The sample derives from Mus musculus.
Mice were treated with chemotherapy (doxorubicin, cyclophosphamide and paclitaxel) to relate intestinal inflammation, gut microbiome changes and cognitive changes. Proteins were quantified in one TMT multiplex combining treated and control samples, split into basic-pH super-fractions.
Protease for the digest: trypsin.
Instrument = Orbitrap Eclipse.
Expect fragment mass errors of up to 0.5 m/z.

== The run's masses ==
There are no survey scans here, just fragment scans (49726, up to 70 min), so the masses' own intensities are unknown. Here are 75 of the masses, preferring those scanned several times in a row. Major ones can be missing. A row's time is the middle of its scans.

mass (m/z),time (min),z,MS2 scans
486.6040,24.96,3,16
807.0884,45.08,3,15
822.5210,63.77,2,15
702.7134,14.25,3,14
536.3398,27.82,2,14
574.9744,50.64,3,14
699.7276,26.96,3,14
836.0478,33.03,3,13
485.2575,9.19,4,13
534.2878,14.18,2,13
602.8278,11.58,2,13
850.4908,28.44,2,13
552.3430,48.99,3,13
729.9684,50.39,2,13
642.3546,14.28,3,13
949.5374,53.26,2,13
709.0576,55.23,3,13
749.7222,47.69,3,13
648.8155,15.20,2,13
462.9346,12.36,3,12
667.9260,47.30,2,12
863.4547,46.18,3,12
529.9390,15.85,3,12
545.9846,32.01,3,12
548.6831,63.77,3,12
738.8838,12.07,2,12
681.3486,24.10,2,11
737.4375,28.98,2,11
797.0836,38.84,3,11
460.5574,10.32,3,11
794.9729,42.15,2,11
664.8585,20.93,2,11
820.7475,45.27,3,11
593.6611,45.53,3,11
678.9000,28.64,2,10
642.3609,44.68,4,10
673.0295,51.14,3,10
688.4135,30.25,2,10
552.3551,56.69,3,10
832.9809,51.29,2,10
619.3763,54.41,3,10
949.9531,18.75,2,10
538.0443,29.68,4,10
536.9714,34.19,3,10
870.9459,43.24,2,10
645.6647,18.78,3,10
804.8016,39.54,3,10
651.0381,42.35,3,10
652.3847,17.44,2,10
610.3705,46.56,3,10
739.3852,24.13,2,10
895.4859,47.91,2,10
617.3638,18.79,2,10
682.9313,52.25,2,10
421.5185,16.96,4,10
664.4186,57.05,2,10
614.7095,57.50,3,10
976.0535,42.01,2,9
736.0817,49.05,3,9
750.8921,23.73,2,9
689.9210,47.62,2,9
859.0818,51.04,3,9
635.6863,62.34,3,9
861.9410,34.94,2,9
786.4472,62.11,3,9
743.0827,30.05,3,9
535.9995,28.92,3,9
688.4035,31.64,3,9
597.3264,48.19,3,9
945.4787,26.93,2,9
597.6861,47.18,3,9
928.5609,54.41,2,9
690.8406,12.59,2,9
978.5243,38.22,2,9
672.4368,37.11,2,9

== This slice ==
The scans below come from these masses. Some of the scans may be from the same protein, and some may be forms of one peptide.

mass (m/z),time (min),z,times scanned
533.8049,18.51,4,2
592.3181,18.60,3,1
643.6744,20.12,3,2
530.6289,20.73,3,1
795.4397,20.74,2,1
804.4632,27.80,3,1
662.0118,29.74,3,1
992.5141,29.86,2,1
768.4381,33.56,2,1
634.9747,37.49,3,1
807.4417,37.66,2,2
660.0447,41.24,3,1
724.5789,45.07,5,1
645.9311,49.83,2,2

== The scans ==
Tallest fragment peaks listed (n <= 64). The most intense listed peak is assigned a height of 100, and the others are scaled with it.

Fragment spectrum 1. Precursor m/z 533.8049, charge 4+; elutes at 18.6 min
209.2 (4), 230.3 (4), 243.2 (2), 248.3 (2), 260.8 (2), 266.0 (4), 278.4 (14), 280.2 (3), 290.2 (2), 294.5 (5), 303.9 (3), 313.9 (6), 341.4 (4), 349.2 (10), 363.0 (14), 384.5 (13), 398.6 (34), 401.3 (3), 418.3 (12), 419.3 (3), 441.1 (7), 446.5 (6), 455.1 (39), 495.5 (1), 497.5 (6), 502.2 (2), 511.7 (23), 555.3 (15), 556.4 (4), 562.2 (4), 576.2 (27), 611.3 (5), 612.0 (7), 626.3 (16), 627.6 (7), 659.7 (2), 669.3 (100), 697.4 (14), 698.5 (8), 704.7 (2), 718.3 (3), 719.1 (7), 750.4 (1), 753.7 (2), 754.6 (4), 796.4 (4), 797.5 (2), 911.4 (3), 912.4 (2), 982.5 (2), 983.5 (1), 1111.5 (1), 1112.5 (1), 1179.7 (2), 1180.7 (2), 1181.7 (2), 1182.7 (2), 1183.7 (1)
Fragment matches: 290.2 -> y2 +DR; 418.3 -> y3 +Q; 555.3 -> y4 +H; 278.4 -> y4++; 626.3 -> y5 +A; 313.9 -> y5++; 697.4 -> y6 +A; 349.2 -> y6++; 796.4 -> y7 +V; 911.4 -> y8 +D; 982.5 -> y9 +A; 1111.5 -> y10 +E; 294.5 -> b1++ +[+229.1629]-K[+229.1629]; 363.0 -> b2++ +H; 455.1 -> b4++ +AL; 511.7 -> b5++ +L; 576.2 -> b6++ +E; 401.3 -> y3-NH3; 398.6 -> b3++ or y7++; 669.3 -> y12++ or b8++; 419.3 -> y3 isotope; 698.5 -> y6 isotope; 797.5 -> y7 isotope; 983.5 -> y9 isotope; 1112.5 -> y10 isotope
Leading candidate: [+229.1629]-K[+229.1629]HALLEADVAAHQDR
ID confidence: 0.99
Protein: Spectrin alpha chain, non-erythrocytic 1 (Sptan1, P16546)

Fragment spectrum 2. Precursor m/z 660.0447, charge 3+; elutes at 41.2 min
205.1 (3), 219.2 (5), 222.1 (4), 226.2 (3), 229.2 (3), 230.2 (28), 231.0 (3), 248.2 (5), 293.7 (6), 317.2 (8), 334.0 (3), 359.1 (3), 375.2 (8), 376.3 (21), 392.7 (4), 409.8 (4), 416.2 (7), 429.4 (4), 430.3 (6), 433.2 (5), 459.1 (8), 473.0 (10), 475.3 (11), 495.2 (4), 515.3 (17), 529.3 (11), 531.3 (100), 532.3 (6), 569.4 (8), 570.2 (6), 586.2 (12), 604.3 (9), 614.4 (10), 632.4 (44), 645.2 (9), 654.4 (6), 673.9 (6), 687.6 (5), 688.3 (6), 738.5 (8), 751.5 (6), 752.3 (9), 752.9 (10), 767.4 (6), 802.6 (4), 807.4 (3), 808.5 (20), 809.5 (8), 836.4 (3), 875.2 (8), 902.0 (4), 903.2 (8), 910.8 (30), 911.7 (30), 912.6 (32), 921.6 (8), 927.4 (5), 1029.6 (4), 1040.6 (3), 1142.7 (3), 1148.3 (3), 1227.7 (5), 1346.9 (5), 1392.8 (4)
Fragment matches: 475.3 -> y2 +VK[+229.1629]; 604.3 -> y3 +E; 751.5 -> y4 +F; 808.5 -> y5 +G; 921.6 -> y6 +L; 1392.8 -> y10; 430.3 -> b2 +[+229.1629]-AE; 392.7 -> b5++ +RPT; 473.0 -> b6++ +C[+57.0215]; 529.3 -> b7++ +L; 1227.7 -> b9 +LG; 614.4 -> b9++; 752.3 -> b11++ +FE; 359.1 -> y1-NH3; 569.4 -> b3-NH3; 767.4 -> b5-NH3; 927.4 -> b6-NH3; 376.3 -> y1 or y4++; 809.5 -> y5 isotope
Leading candidate: [+229.1629]-AERPTC[+57.0215]LLGFEVK[+229.1629]
ID confidence: 0.99
Protein: Mucin-2 (Muc2, Q80Z19)

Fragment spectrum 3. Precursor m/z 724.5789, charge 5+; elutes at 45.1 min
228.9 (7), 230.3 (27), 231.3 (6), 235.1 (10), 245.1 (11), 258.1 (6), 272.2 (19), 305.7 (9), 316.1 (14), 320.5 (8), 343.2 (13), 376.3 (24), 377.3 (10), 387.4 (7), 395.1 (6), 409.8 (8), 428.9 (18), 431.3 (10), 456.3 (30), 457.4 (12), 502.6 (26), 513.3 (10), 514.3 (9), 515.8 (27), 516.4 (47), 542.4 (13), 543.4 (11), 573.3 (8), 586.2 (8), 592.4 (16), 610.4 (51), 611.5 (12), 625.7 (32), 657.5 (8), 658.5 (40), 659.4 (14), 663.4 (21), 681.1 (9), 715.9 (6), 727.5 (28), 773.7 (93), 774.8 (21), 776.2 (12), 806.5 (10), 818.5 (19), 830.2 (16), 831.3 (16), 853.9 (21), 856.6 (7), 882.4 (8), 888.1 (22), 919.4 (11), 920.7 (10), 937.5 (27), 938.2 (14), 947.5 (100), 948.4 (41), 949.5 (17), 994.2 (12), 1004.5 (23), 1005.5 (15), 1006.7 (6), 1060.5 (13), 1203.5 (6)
Fragment matches: 376.3 -> y1 +K[+229.1629]; 513.3 -> y2 +H; 610.4 -> y3 +P; 305.7 -> y3++; 1004.5 -> y6 +PHC[+57.0215]; 773.7 -> y9++ +PSK[+229.1629]; 888.1 -> y11++ +ND; 937.5 -> y12++ +V; 625.7 -> y12+++; 994.2 -> y13++ +L; 853.9 -> y18+++; 343.2 -> b1 +[+229.1629]-I; 456.3 -> b2 +I; 228.9 -> b2++; 658.5 -> b4 +SD; 818.5 -> b5 +C[+57.0215]; 947.5 -> b6 +E; 1060.5 -> b7 +I; 592.4 -> y3-H2O; 457.4 -> b2 isotope; 611.5 -> y3 isotope; 659.4 -> b4 isotope; 948.4 -> b6 isotope; 1005.5 -> y6 isotope
Leading candidate: [+229.1629]-IISDC[+57.0215]EIAADEWLVNDPSK[+229.1629]PHC[+57.0215]PHK[+229.1629]
ID confidence: 0.99
Protein: Mucin-2 (Muc2, Q80Z19)

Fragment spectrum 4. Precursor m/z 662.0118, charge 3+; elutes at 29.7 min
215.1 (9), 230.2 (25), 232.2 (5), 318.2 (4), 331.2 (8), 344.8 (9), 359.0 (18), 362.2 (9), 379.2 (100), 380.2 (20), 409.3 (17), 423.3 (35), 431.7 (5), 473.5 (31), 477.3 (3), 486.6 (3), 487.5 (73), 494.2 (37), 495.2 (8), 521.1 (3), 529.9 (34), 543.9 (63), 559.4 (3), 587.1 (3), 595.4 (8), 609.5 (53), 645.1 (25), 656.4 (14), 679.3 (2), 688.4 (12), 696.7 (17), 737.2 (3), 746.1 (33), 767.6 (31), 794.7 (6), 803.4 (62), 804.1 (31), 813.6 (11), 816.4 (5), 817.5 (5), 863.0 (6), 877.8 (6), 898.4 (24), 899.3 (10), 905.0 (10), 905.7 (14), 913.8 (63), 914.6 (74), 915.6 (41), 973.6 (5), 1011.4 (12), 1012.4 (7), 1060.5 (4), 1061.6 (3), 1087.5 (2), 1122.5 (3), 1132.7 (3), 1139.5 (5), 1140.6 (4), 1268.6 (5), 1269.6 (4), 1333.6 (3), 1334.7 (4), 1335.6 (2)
Fragment matches: 232.2 -> y2 +GR; 379.2 -> y3 +F; 494.2 -> y4 +D; 767.6 -> y7 +ASD; 898.4 -> y8 +M; 1011.4 -> y9 +L; 1139.5 -> y10 +Q; 1268.6 -> y11 +E; 813.6 -> y12++ +K[+229.1629]; 423.3 -> b3++ +[+229.1629]-EK[+229.1629]E; 973.6 -> b4 +Q; 487.5 -> b4++; 543.9 -> b5++ +L; 609.5 -> b6++ +M; 645.1 -> b7++ +A; 746.1 -> b9++ +SD; 803.4 -> b10++ +D; 905.7 -> b12++ +FG; 215.1 -> y2-NH3; 362.2 -> y3-NH3; 477.3 -> y4-NH3; 1122.5 -> y10-NH3; 331.2 -> a1; 359.0 -> b2++ or b1; 688.4 -> b8++ or a2; 656.4 -> prec-H2O+++; 380.2 -> y3 isotope; 495.2 -> y4 isotope; 899.3 -> y8 isotope; 1012.4 -> y9 isotope; 1140.6 -> y10 isotope; 1269.6 -> y11 isotope
Leading candidate: [+229.1629]-EK[+229.1629]EQLMASDDFGR
ID confidence: 0.99
Protein: Spectrin alpha chain, non-erythrocytic 1 (Sptan1, P16546)

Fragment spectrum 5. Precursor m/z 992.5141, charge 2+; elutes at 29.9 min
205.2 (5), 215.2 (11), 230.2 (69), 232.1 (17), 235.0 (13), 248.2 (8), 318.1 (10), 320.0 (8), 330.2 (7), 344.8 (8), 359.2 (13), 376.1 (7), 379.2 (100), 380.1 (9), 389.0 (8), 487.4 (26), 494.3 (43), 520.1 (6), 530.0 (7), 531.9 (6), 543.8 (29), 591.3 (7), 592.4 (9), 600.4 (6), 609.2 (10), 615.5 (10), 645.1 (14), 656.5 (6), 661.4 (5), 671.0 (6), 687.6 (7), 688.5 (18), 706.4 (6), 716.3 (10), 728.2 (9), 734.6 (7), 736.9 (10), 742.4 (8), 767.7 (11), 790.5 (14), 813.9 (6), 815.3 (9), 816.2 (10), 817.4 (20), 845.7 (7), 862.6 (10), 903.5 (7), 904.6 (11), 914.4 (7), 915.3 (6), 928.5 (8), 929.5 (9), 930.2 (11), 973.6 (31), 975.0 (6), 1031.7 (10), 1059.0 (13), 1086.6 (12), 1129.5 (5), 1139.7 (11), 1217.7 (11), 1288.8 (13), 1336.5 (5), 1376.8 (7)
The same neutral mass as scan 4, in a different charge state and at about the same time. Recurring here: scan 4's b4, y2, y3 and y4.
Fragment matches: 232.1 -> y2 +GR; 379.2 -> y3 +F; 494.3 -> y4 +D; 609.2 -> y5 +D; 359.2 -> b1 +[+229.1629]-E; 845.7 -> b3 +K[+229.1629]E; 973.6 -> b4 +Q; 1086.6 -> b5 +L; 1217.7 -> b6 +M; 1288.8 -> b7 +A; 215.2 -> y2-NH3; 591.3 -> y5-H2O; 817.4 -> a3; 688.5 -> a2 or b8++; 380.1 -> y3 isotope
Leading candidate: [+229.1629]-EK[+229.1629]EQLMASDDFGR
ID confidence: 0.99
Protein: Spectrin alpha chain, non-erythrocytic 1 (Sptan1, P16546)

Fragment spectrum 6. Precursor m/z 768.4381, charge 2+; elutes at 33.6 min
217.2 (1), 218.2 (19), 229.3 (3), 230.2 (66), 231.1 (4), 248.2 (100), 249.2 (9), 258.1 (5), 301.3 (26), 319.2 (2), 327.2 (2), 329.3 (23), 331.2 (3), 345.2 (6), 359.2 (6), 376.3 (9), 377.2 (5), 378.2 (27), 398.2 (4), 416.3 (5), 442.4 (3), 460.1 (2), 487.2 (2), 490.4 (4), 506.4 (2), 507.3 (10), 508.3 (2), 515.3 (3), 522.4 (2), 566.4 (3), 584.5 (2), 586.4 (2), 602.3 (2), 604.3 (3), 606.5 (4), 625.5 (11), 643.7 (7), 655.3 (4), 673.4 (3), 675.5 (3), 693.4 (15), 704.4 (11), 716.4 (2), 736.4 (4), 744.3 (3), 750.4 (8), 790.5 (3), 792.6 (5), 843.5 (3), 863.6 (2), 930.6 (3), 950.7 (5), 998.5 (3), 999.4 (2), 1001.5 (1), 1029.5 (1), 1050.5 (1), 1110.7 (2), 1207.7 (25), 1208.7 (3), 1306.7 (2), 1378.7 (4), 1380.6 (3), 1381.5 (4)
Fragment matches: 376.3 -> y1 +K[+229.1629]; 507.3 -> y2 +M; 606.5 -> y3 +V; 693.4 -> y4 +S; 792.6 -> y5 +V; 863.6 -> y6 +A; 950.7 -> y7 +S; 1110.7 -> y8 +C[+57.0215]; 1207.7 -> y9 +P; 604.3 -> y9++; 329.3 -> b1 +[+229.1629]-V; 586.4 -> b3 +PC[+57.0215]; 673.4 -> b4 +S; 744.3 -> b5 +A; 843.5 -> b6 +V; 930.6 -> b7 +S; 359.2 -> y1-NH3; 490.4 -> y2-NH3; 675.5 -> y4-H2O; 655.3 -> b4-H2O; 301.3 -> a1; 508.3 -> y2 isotope; 1208.7 -> y9 isotope
Leading candidate: [+229.1629]-VPC[+57.0215]SAVSVMK[+229.1629]
ID confidence: 0.99
Protein: Mucin-2 (Muc2, Q80Z19)

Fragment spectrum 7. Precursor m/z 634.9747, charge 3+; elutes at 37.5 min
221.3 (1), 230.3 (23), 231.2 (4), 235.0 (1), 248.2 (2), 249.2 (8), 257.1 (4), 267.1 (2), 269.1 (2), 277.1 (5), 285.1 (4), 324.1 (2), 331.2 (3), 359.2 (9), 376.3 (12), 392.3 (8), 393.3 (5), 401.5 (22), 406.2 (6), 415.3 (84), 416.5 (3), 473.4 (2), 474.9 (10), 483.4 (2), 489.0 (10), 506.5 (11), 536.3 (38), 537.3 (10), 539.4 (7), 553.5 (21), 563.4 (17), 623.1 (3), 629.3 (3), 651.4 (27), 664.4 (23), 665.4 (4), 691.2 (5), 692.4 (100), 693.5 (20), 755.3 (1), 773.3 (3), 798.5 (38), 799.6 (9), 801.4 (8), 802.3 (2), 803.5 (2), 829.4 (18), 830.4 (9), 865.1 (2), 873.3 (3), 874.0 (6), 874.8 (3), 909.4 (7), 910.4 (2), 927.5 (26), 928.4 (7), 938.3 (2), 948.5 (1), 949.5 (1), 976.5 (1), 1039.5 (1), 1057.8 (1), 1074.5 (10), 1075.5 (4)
Fragment matches: 376.3 -> y1 +K[+229.1629]; 536.3 -> y2 +C[+57.0215]; 651.4 -> y3 +D; 798.5 -> y4 +F; 927.5 -> y5 +E; 1074.5 -> y6 +F; 359.2 -> b1 +[+229.1629]-E; 563.4 -> b3 +FG; 692.4 -> b4 +E; 829.4 -> b5 +H; 415.3 -> b5++; 976.5 -> b6 +F; 489.0 -> b6++; 553.5 -> b7++ +E; 406.2 -> b5-H2O++; 331.2 -> a1; 664.4 -> a4; 537.3 -> y2 isotope; 693.5 -> b4 isotope; 799.6 -> y4 isotope; 830.4 -> b5 isotope; 928.4 -> y5 isotope; 1075.5 -> y6 isotope
Leading candidate: [+229.1629]-EFGEHFEFDC[+57.0215]K[+229.1629]
ID confidence: 0.99
Protein: Mucin-2 (Muc2, Q80Z19)

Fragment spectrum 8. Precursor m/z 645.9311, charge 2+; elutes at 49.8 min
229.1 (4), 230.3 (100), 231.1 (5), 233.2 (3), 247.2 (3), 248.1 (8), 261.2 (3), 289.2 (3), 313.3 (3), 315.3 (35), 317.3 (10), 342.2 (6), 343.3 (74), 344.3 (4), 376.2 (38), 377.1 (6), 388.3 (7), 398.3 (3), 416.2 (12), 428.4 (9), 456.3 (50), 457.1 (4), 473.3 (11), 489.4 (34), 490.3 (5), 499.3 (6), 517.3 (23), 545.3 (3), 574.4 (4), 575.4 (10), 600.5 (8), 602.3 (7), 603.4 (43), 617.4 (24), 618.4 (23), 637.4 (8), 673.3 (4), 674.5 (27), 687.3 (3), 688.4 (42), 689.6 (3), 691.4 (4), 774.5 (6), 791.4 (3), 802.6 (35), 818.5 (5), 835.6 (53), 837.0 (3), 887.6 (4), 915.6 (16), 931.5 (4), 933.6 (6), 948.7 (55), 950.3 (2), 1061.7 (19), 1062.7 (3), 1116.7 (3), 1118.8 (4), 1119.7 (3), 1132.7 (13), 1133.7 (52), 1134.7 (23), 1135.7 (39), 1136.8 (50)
Fragment matches: 376.2 -> y1 +K[+229.1629]; 489.4 -> y2 +L; 617.4 -> y3 +Q; 688.4 -> y4 +A; 835.6 -> y5 +F; 948.7 -> y6 +L; 343.3 -> b1 +[+229.1629]-L; 456.3 -> b2 +L; 603.4 -> b3 +F; 674.5 -> b4 +A; 802.6 -> b5 +Q; 915.6 -> b6 +L; 600.5 -> y3-NH3; 818.5 -> y5-NH3; 315.3 -> a1; 428.4 -> a2; 575.4 -> a3; 774.5 -> a5; 887.6 -> a6; 377.1 -> y1 isotope; 490.3 -> y2 isotope; 689.6 -> y4 isotope
Leading candidate: [+229.1629]-LLFAQLK[+229.1629]
ID confidence: 0.99
Protein: Pantetheinase (Vnn1, Q9Z0K8)

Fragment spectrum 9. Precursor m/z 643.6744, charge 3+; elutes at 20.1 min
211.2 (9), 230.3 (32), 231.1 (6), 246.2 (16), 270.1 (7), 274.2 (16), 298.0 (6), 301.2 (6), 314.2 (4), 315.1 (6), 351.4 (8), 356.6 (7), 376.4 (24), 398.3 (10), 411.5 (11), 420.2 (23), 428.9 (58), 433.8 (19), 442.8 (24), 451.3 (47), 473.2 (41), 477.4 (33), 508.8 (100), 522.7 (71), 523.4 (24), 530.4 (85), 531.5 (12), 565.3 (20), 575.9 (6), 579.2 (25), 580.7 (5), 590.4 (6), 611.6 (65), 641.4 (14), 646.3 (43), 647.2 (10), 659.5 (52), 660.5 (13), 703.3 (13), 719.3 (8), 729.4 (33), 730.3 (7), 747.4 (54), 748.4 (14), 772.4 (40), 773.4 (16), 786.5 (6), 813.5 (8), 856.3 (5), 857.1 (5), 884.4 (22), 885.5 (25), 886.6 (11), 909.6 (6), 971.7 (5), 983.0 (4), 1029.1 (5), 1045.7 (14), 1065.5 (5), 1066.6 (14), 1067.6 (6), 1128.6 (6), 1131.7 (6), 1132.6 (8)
Fragment matches: 376.4 -> y1 +K[+229.1629]; 473.2 -> y2 +P; 530.4 -> y3 +G; 659.5 -> y4 +E; 772.4 -> y5 +I; 885.5 -> y6 +I; 1045.7 -> y7 +C[+57.0215]; 523.4 -> y7++; 428.9 -> y9+++ +TH; 646.3 -> b3 +[+229.1629]-C[+57.0215]QQ; 747.4 -> b4 +T; 884.4 -> b5 +H; 442.8 -> b5++; 522.7 -> b6++ +C[+57.0215]; 579.2 -> b7++ +I; 641.4 -> y4-H2O; 531.5 -> y3 isotope; 647.2 -> b3 isotope; 660.5 -> y4 isotope; 748.4 -> b4 isotope; 773.4 -> y5 isotope; 886.6 -> y6 isotope
Leading candidate: [+229.1629]-C[+57.0215]QQTHC[+57.0215]IIEGPK[+229.1629]
ID confidence: 0.99
Protein: Mucin-2 (Muc2, Q80Z19)

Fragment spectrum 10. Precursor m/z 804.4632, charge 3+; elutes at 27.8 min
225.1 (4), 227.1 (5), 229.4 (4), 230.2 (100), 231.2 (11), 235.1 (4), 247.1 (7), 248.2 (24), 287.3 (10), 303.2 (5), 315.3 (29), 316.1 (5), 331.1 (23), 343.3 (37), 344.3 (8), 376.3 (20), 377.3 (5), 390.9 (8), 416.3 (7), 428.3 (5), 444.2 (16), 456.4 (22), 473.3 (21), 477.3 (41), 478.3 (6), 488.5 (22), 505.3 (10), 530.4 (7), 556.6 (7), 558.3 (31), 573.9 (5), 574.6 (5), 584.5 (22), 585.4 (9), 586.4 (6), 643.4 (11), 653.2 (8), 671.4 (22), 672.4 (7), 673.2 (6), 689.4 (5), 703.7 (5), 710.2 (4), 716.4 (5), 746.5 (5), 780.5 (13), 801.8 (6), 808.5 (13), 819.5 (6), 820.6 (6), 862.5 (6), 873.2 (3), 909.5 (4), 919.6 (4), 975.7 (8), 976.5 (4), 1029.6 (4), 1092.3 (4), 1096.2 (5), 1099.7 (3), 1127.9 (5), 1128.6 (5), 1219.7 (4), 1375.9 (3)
Fragment matches: 376.3 -> y1 +K[+229.1629]; 505.3 -> y2 +E; 975.7 -> y4 +LK[+229.1629]; 488.5 -> y4++; 1219.7 -> y6 +ED; 689.4 -> y8++ +SA; 343.3 -> b1 +[+229.1629]-L; 456.4 -> b2 +I; 584.5 -> b3 +Q; 671.4 -> b4 +S; 808.5 -> b5 +H; 315.3 -> a1; 428.3 -> a2; 643.4 -> a4; 780.5 -> a5; 377.3 -> y1 isotope; 585.4 -> b3 isotope; 672.4 -> b4 isotope; 976.5 -> y4 isotope
Leading candidate: [+229.1629]-LIQSHPESAEDLK[+229.1629]EK[+229.1629]
ID confidence: 0.99
Protein: Spectrin alpha chain, non-erythrocytic 1 (Sptan1, P16546)

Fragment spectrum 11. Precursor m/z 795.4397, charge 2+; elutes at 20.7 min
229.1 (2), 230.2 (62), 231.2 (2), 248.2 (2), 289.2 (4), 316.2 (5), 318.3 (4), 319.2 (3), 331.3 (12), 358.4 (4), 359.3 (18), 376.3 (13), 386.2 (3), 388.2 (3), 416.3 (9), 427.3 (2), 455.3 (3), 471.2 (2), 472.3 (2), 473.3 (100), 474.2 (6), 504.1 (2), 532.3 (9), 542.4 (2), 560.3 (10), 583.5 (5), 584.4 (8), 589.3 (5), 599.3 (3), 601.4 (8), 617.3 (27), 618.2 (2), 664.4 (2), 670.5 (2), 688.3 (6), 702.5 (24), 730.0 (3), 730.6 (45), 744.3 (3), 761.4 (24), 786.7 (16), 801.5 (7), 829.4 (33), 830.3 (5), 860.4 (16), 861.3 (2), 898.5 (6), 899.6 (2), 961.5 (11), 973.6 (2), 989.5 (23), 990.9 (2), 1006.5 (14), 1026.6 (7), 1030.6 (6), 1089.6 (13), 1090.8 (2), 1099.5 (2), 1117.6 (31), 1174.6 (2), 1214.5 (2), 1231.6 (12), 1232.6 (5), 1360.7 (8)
Fragment matches: 376.3 -> y1 +K[+229.1629]; 601.4 -> y3 +QP; 761.4 -> y4 +C[+57.0215]; 860.4 -> y5 +V; 1030.6 -> y7 +GI; 1117.6 -> y8 +S; 1174.6 -> y9 +G; 1231.6 -> y10 +G; 416.3 -> b2 +[+229.1629]-EG; 560.3 -> b4 +GS; 617.3 -> b5 +G; 829.4 -> b7 +IV; 989.5 -> b8 +C[+57.0215]; 583.5 -> y3-H2O; 584.4 -> y3-NH3; 744.3 -> y4-NH3; 599.3 -> b5-H2O; 331.3 -> a1; 388.2 -> a2; 532.3 -> a4; 589.3 -> a5; 702.5 -> a6; 801.5 -> a7; 961.5 -> a8; 1089.6 -> a9; 359.3 -> b1 or y1-NH3; 473.3 -> y2 or b3; 786.7 -> prec-H2O++; 618.2 -> b5 isotope; 830.3 -> b7 isotope; 861.3 -> y5 isotope; 1232.6 -> y10 isotope
Leading candidate: [+229.1629]-EGGSGIVC[+57.0215]QPK[+229.1629]
ID confidence: 0.99
Protein: Mucin-2 (Muc2, Q80Z19)

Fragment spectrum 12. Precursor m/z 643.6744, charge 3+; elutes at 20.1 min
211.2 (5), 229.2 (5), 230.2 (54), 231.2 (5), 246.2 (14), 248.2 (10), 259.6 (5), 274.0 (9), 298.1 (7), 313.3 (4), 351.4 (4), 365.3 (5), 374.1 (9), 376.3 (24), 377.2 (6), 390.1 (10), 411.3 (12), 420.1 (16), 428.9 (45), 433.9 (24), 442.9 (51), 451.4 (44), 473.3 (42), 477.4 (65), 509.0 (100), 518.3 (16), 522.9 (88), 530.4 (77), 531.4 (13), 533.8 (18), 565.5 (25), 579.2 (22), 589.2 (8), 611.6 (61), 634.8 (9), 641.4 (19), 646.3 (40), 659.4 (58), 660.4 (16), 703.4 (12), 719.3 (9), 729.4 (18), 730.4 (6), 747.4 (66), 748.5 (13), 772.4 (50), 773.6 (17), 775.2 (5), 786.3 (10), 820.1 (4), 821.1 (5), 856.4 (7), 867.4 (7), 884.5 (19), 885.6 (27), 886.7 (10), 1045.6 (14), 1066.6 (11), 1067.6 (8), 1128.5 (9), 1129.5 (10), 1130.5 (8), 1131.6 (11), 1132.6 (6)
Same precursor as scan 9 and at about the same time. Shared peaks include scan 9's y1, y2, y3, y4, y5, y6, y7 and y9+++.
Fragment matches: 376.3 -> y1 +K[+229.1629]; 473.3 -> y2 +P; 530.4 -> y3 +G; 659.4 -> y4 +E; 772.4 -> y5 +I; 885.6 -> y6 +I; 1045.6 -> y7 +C[+57.0215]; 428.9 -> y9+++ +TH; 390.1 -> b1 +[+229.1629]-C[+57.0215]; 518.3 -> b2 +Q; 259.6 -> b2++; 646.3 -> b3 +Q; 747.4 -> b4 +T; 884.5 -> b5 +H; 442.9 -> b5++; 522.9 -> b6++ +C[+57.0215]; 579.2 -> b7++ +I; 641.4 -> y4-H2O; 867.4 -> b5-NH3; 719.3 -> a4; 856.4 -> a5; 377.2 -> y1 isotope; 531.4 -> y3 isotope; 660.4 -> y4 isotope; 748.5 -> b4 isotope; 773.6 -> y5 isotope; 886.7 -> y6 isotope
Leading candidate: [+229.1629]-C[+57.0215]QQTHC[+57.0215]IIEGPK[+229.1629]
ID confidence: 0.99
Protein: Mucin-2 (Muc2, Q80Z19)

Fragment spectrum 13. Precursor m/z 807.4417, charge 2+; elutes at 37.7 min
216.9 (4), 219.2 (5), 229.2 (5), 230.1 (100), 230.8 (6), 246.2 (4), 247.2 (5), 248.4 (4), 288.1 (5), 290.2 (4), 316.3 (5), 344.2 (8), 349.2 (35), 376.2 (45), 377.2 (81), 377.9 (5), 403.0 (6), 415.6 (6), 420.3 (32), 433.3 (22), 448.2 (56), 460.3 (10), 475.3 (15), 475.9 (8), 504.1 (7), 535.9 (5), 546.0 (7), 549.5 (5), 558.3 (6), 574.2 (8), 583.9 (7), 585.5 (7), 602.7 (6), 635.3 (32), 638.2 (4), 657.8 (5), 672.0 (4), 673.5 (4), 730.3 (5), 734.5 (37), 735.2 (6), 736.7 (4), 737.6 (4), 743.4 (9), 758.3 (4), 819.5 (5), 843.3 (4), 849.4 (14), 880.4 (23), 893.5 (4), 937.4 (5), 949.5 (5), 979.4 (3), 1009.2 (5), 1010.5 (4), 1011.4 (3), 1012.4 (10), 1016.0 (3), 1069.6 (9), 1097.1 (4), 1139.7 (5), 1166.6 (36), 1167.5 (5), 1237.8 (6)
Fragment matches: 376.2 -> y1 +K[+229.1629]; 475.3 -> y2 +V; 635.3 -> y3 +C[+57.0215]; 734.5 -> y4 +V; 849.4 -> y5 +D; 1012.4 -> y6 +Y; 1069.6 -> y7 +G; 1166.6 -> y8 +P; 583.9 -> y8++; 377.2 -> b1 +[+229.1629]-F; 448.2 -> b2 +A; 880.4 -> b6; 979.4 -> b7 +V; 349.2 -> a1; 420.3 -> a2; 574.2 -> a4; 1167.5 -> y8 isotope
Leading candidate: [+229.1629]-FAPGYDVC[+57.0215]VK[+229.1629]
ID confidence: 0.99
Protein: Mucin-2 (Muc2, Q80Z19)

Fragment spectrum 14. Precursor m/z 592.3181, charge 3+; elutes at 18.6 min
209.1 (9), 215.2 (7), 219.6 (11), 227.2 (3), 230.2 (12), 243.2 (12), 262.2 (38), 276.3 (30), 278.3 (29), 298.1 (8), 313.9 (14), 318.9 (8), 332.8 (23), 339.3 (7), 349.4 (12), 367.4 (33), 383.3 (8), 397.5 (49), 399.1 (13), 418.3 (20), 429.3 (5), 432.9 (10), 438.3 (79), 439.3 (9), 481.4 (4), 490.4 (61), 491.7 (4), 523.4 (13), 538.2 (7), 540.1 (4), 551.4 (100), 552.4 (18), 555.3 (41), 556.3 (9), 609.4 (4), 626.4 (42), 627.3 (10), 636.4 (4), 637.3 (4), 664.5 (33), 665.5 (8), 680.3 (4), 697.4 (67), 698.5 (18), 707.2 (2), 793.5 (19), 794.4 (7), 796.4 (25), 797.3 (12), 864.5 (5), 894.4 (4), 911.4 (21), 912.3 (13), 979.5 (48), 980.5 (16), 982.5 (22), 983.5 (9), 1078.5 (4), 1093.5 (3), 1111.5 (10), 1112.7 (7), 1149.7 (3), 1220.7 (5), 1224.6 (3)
Against scan 1, the neutral mass is about 357.26 Da lighter. Shared peaks include that scan's y5, y5++, y6, y6++, y7, y8, y9 and y10. Moved by the same mass, divided by the ion's charge: that scan's b4++ to 276.3 (b3++ here), b5++ to 332.8 (b4++ here), b6++ to 397.5 (b5++ here).
Fragment matches: 418.3 -> y3 +QDR; 555.3 -> y4 +H; 278.3 -> y4++; 626.4 -> y5 +A; 313.9 -> y5++; 697.4 -> y6 +A; 349.4 -> y6++; 796.4 -> y7 +V; 399.1 -> y7++; 911.4 -> y8 +D; 982.5 -> y9 +A; 491.7 -> y9++; 1111.5 -> y10 +E; 1224.6 -> y11 +L; 367.4 -> b1 +[+229.1629]-H; 438.3 -> b2 +A; 219.6 -> b2++; 551.4 -> b3 +L; 276.3 -> b3++; 664.5 -> b4 +L; 332.8 -> b4++; 793.5 -> b5 +E; 397.5 -> b5++; 864.5 -> b6 +A; 432.9 -> b6++; 979.5 -> b7 +D; 490.4 -> b7++; 1078.5 -> b8 +V; 540.1 -> b8++; 1149.7 -> b9 +A; 1220.7 -> b10 +A; 538.2 -> y4-NH3; 680.3 -> y6-NH3; 481.4 -> b7-H2O++; 339.3 -> a1; 523.4 -> a3; 439.3 -> b2 isotope; 552.4 -> b3 isotope; 627.3 -> y5 isotope; 665.5 -> b4 isotope; 698.5 -> y6 isotope; 794.4 -> b5 isotope; 797.3 -> y7 isotope; 912.3 -> y8 isotope; 980.5 -> b7 isotope; 983.5 -> y9 isotope; 1112.7 -> y10 isotope
Leading candidate: [+229.1629]-HALLEADVAAHQDR
ID confidence: 0.99
Protein: Spectrin alpha chain, non-erythrocytic 1 (Sptan1, P16546)

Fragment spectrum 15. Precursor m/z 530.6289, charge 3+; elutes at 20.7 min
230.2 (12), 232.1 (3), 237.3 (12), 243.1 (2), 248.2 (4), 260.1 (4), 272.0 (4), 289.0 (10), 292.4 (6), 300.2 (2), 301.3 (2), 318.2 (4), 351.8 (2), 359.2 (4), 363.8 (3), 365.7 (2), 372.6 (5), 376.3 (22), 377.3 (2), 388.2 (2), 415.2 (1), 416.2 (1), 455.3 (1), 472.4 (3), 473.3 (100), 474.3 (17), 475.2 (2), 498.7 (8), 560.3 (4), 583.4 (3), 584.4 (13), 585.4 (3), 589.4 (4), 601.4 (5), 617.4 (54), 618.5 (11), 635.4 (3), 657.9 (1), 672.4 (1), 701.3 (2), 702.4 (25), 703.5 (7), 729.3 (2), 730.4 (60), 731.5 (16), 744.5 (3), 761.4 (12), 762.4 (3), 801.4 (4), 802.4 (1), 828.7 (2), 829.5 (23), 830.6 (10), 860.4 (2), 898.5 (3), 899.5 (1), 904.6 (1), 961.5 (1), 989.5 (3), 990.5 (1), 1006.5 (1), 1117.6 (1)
The same neutral mass as scan 11, at another charge and at about the same time. The peaks in common include scan 11's b4, b5, b7, b8, y1, y3 and y4.
Fragment matches: 376.3 -> y1 +K[+229.1629]; 473.3 -> y2 +P; 601.4 -> y3 +Q; 761.4 -> y4 +C[+57.0215]; 560.3 -> b4; 617.4 -> b5 +G; 730.4 -> b6 +I; 829.5 -> b7 +V; 989.5 -> b8 +C[+57.0215]; 583.4 -> y3-H2O; 584.4 -> y3-NH3; 744.5 -> y4-NH3; 300.2 -> b5-H2O++; 702.4 -> a6; 237.3 -> y2++ or b3++; 377.3 -> y1 isotope; 474.3 -> y2 isotope; 585.4 -> y3-NH3 isotope; 618.5 -> b5 isotope; 731.5 -> b6 isotope; 762.4 -> y4 isotope; 830.6 -> b7 isotope; 990.5 -> b8 isotope
Leading candidate: [+229.1629]-EGGSGIVC[+57.0215]QPK[+229.1629]
ID confidence: 0.99
Protein: Mucin-2 (Muc2, Q80Z19)

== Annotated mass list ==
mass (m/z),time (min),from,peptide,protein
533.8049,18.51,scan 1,[+229.1629]-K[+229.1629]HALLEADVAAHQDR,Sptan1
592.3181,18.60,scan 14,[+229.1629]-HALLEADVAAHQDR,Sptan1
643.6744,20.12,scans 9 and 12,[+229.1629]-C[+57.0215]QQTHC[+57.0215]IIEGPK[+229.1629],Muc2
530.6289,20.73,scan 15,[+229.1629]-EGGSGIVC[+57.0215]QPK[+229.1629],Muc2
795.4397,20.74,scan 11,[+229.1629]-EGGSGIVC[+57.0215]QPK[+229.1629],Muc2
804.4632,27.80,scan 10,[+229.1629]-LIQSHPESAEDLK[+229.1629]EK[+229.1629],Sptan1
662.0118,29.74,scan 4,[+229.1629]-EK[+229.1629]EQLMASDDFGR,Sptan1
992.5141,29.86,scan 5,[+229.1629]-EK[+229.1629]EQLMASDDFGR,Sptan1
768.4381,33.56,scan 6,[+229.1629]-VPC[+57.0215]SAVSVMK[+229.1629],Muc2
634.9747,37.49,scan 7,[+229.1629]-EFGEHFEFDC[+57.0215]K[+229.1629],Muc2
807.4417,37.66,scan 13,[+229.1629]-FAPGYDVC[+57.0215]VK[+229.1629],Muc2
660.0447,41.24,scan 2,[+229.1629]-AERPTC[+57.0215]LLGFEVK[+229.1629],Muc2
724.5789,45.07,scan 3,[+229.1629]-IISDC[+57.0215]EIAADEWLVNDPSK[+229.1629]PHC[+57.0215]PHK[+229.1629],Muc2
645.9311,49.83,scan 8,[+229.1629]-LLFAQLK[+229.1629],Vnn1

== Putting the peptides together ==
- Scans 1, 4, 5, 10 and 14: 4 peptides of Spectrin alpha chain, non-erythrocytic 1 (Sptan1, P16546). These scans cover residues 273-285, 719-733 and 1299-1313 of its 2472 residues.
- Scans 2, 3, 6, 7, 9, 11, 12, 13 and 15: 7 peptides of Mucin-2 (Muc2, Q80Z19). These scans cover residues 4041-4065, 4200-4209, 4222-4232, 4238-4248, 4290-4302, 4386-4397 and 4469-4478 of its 4576 residues.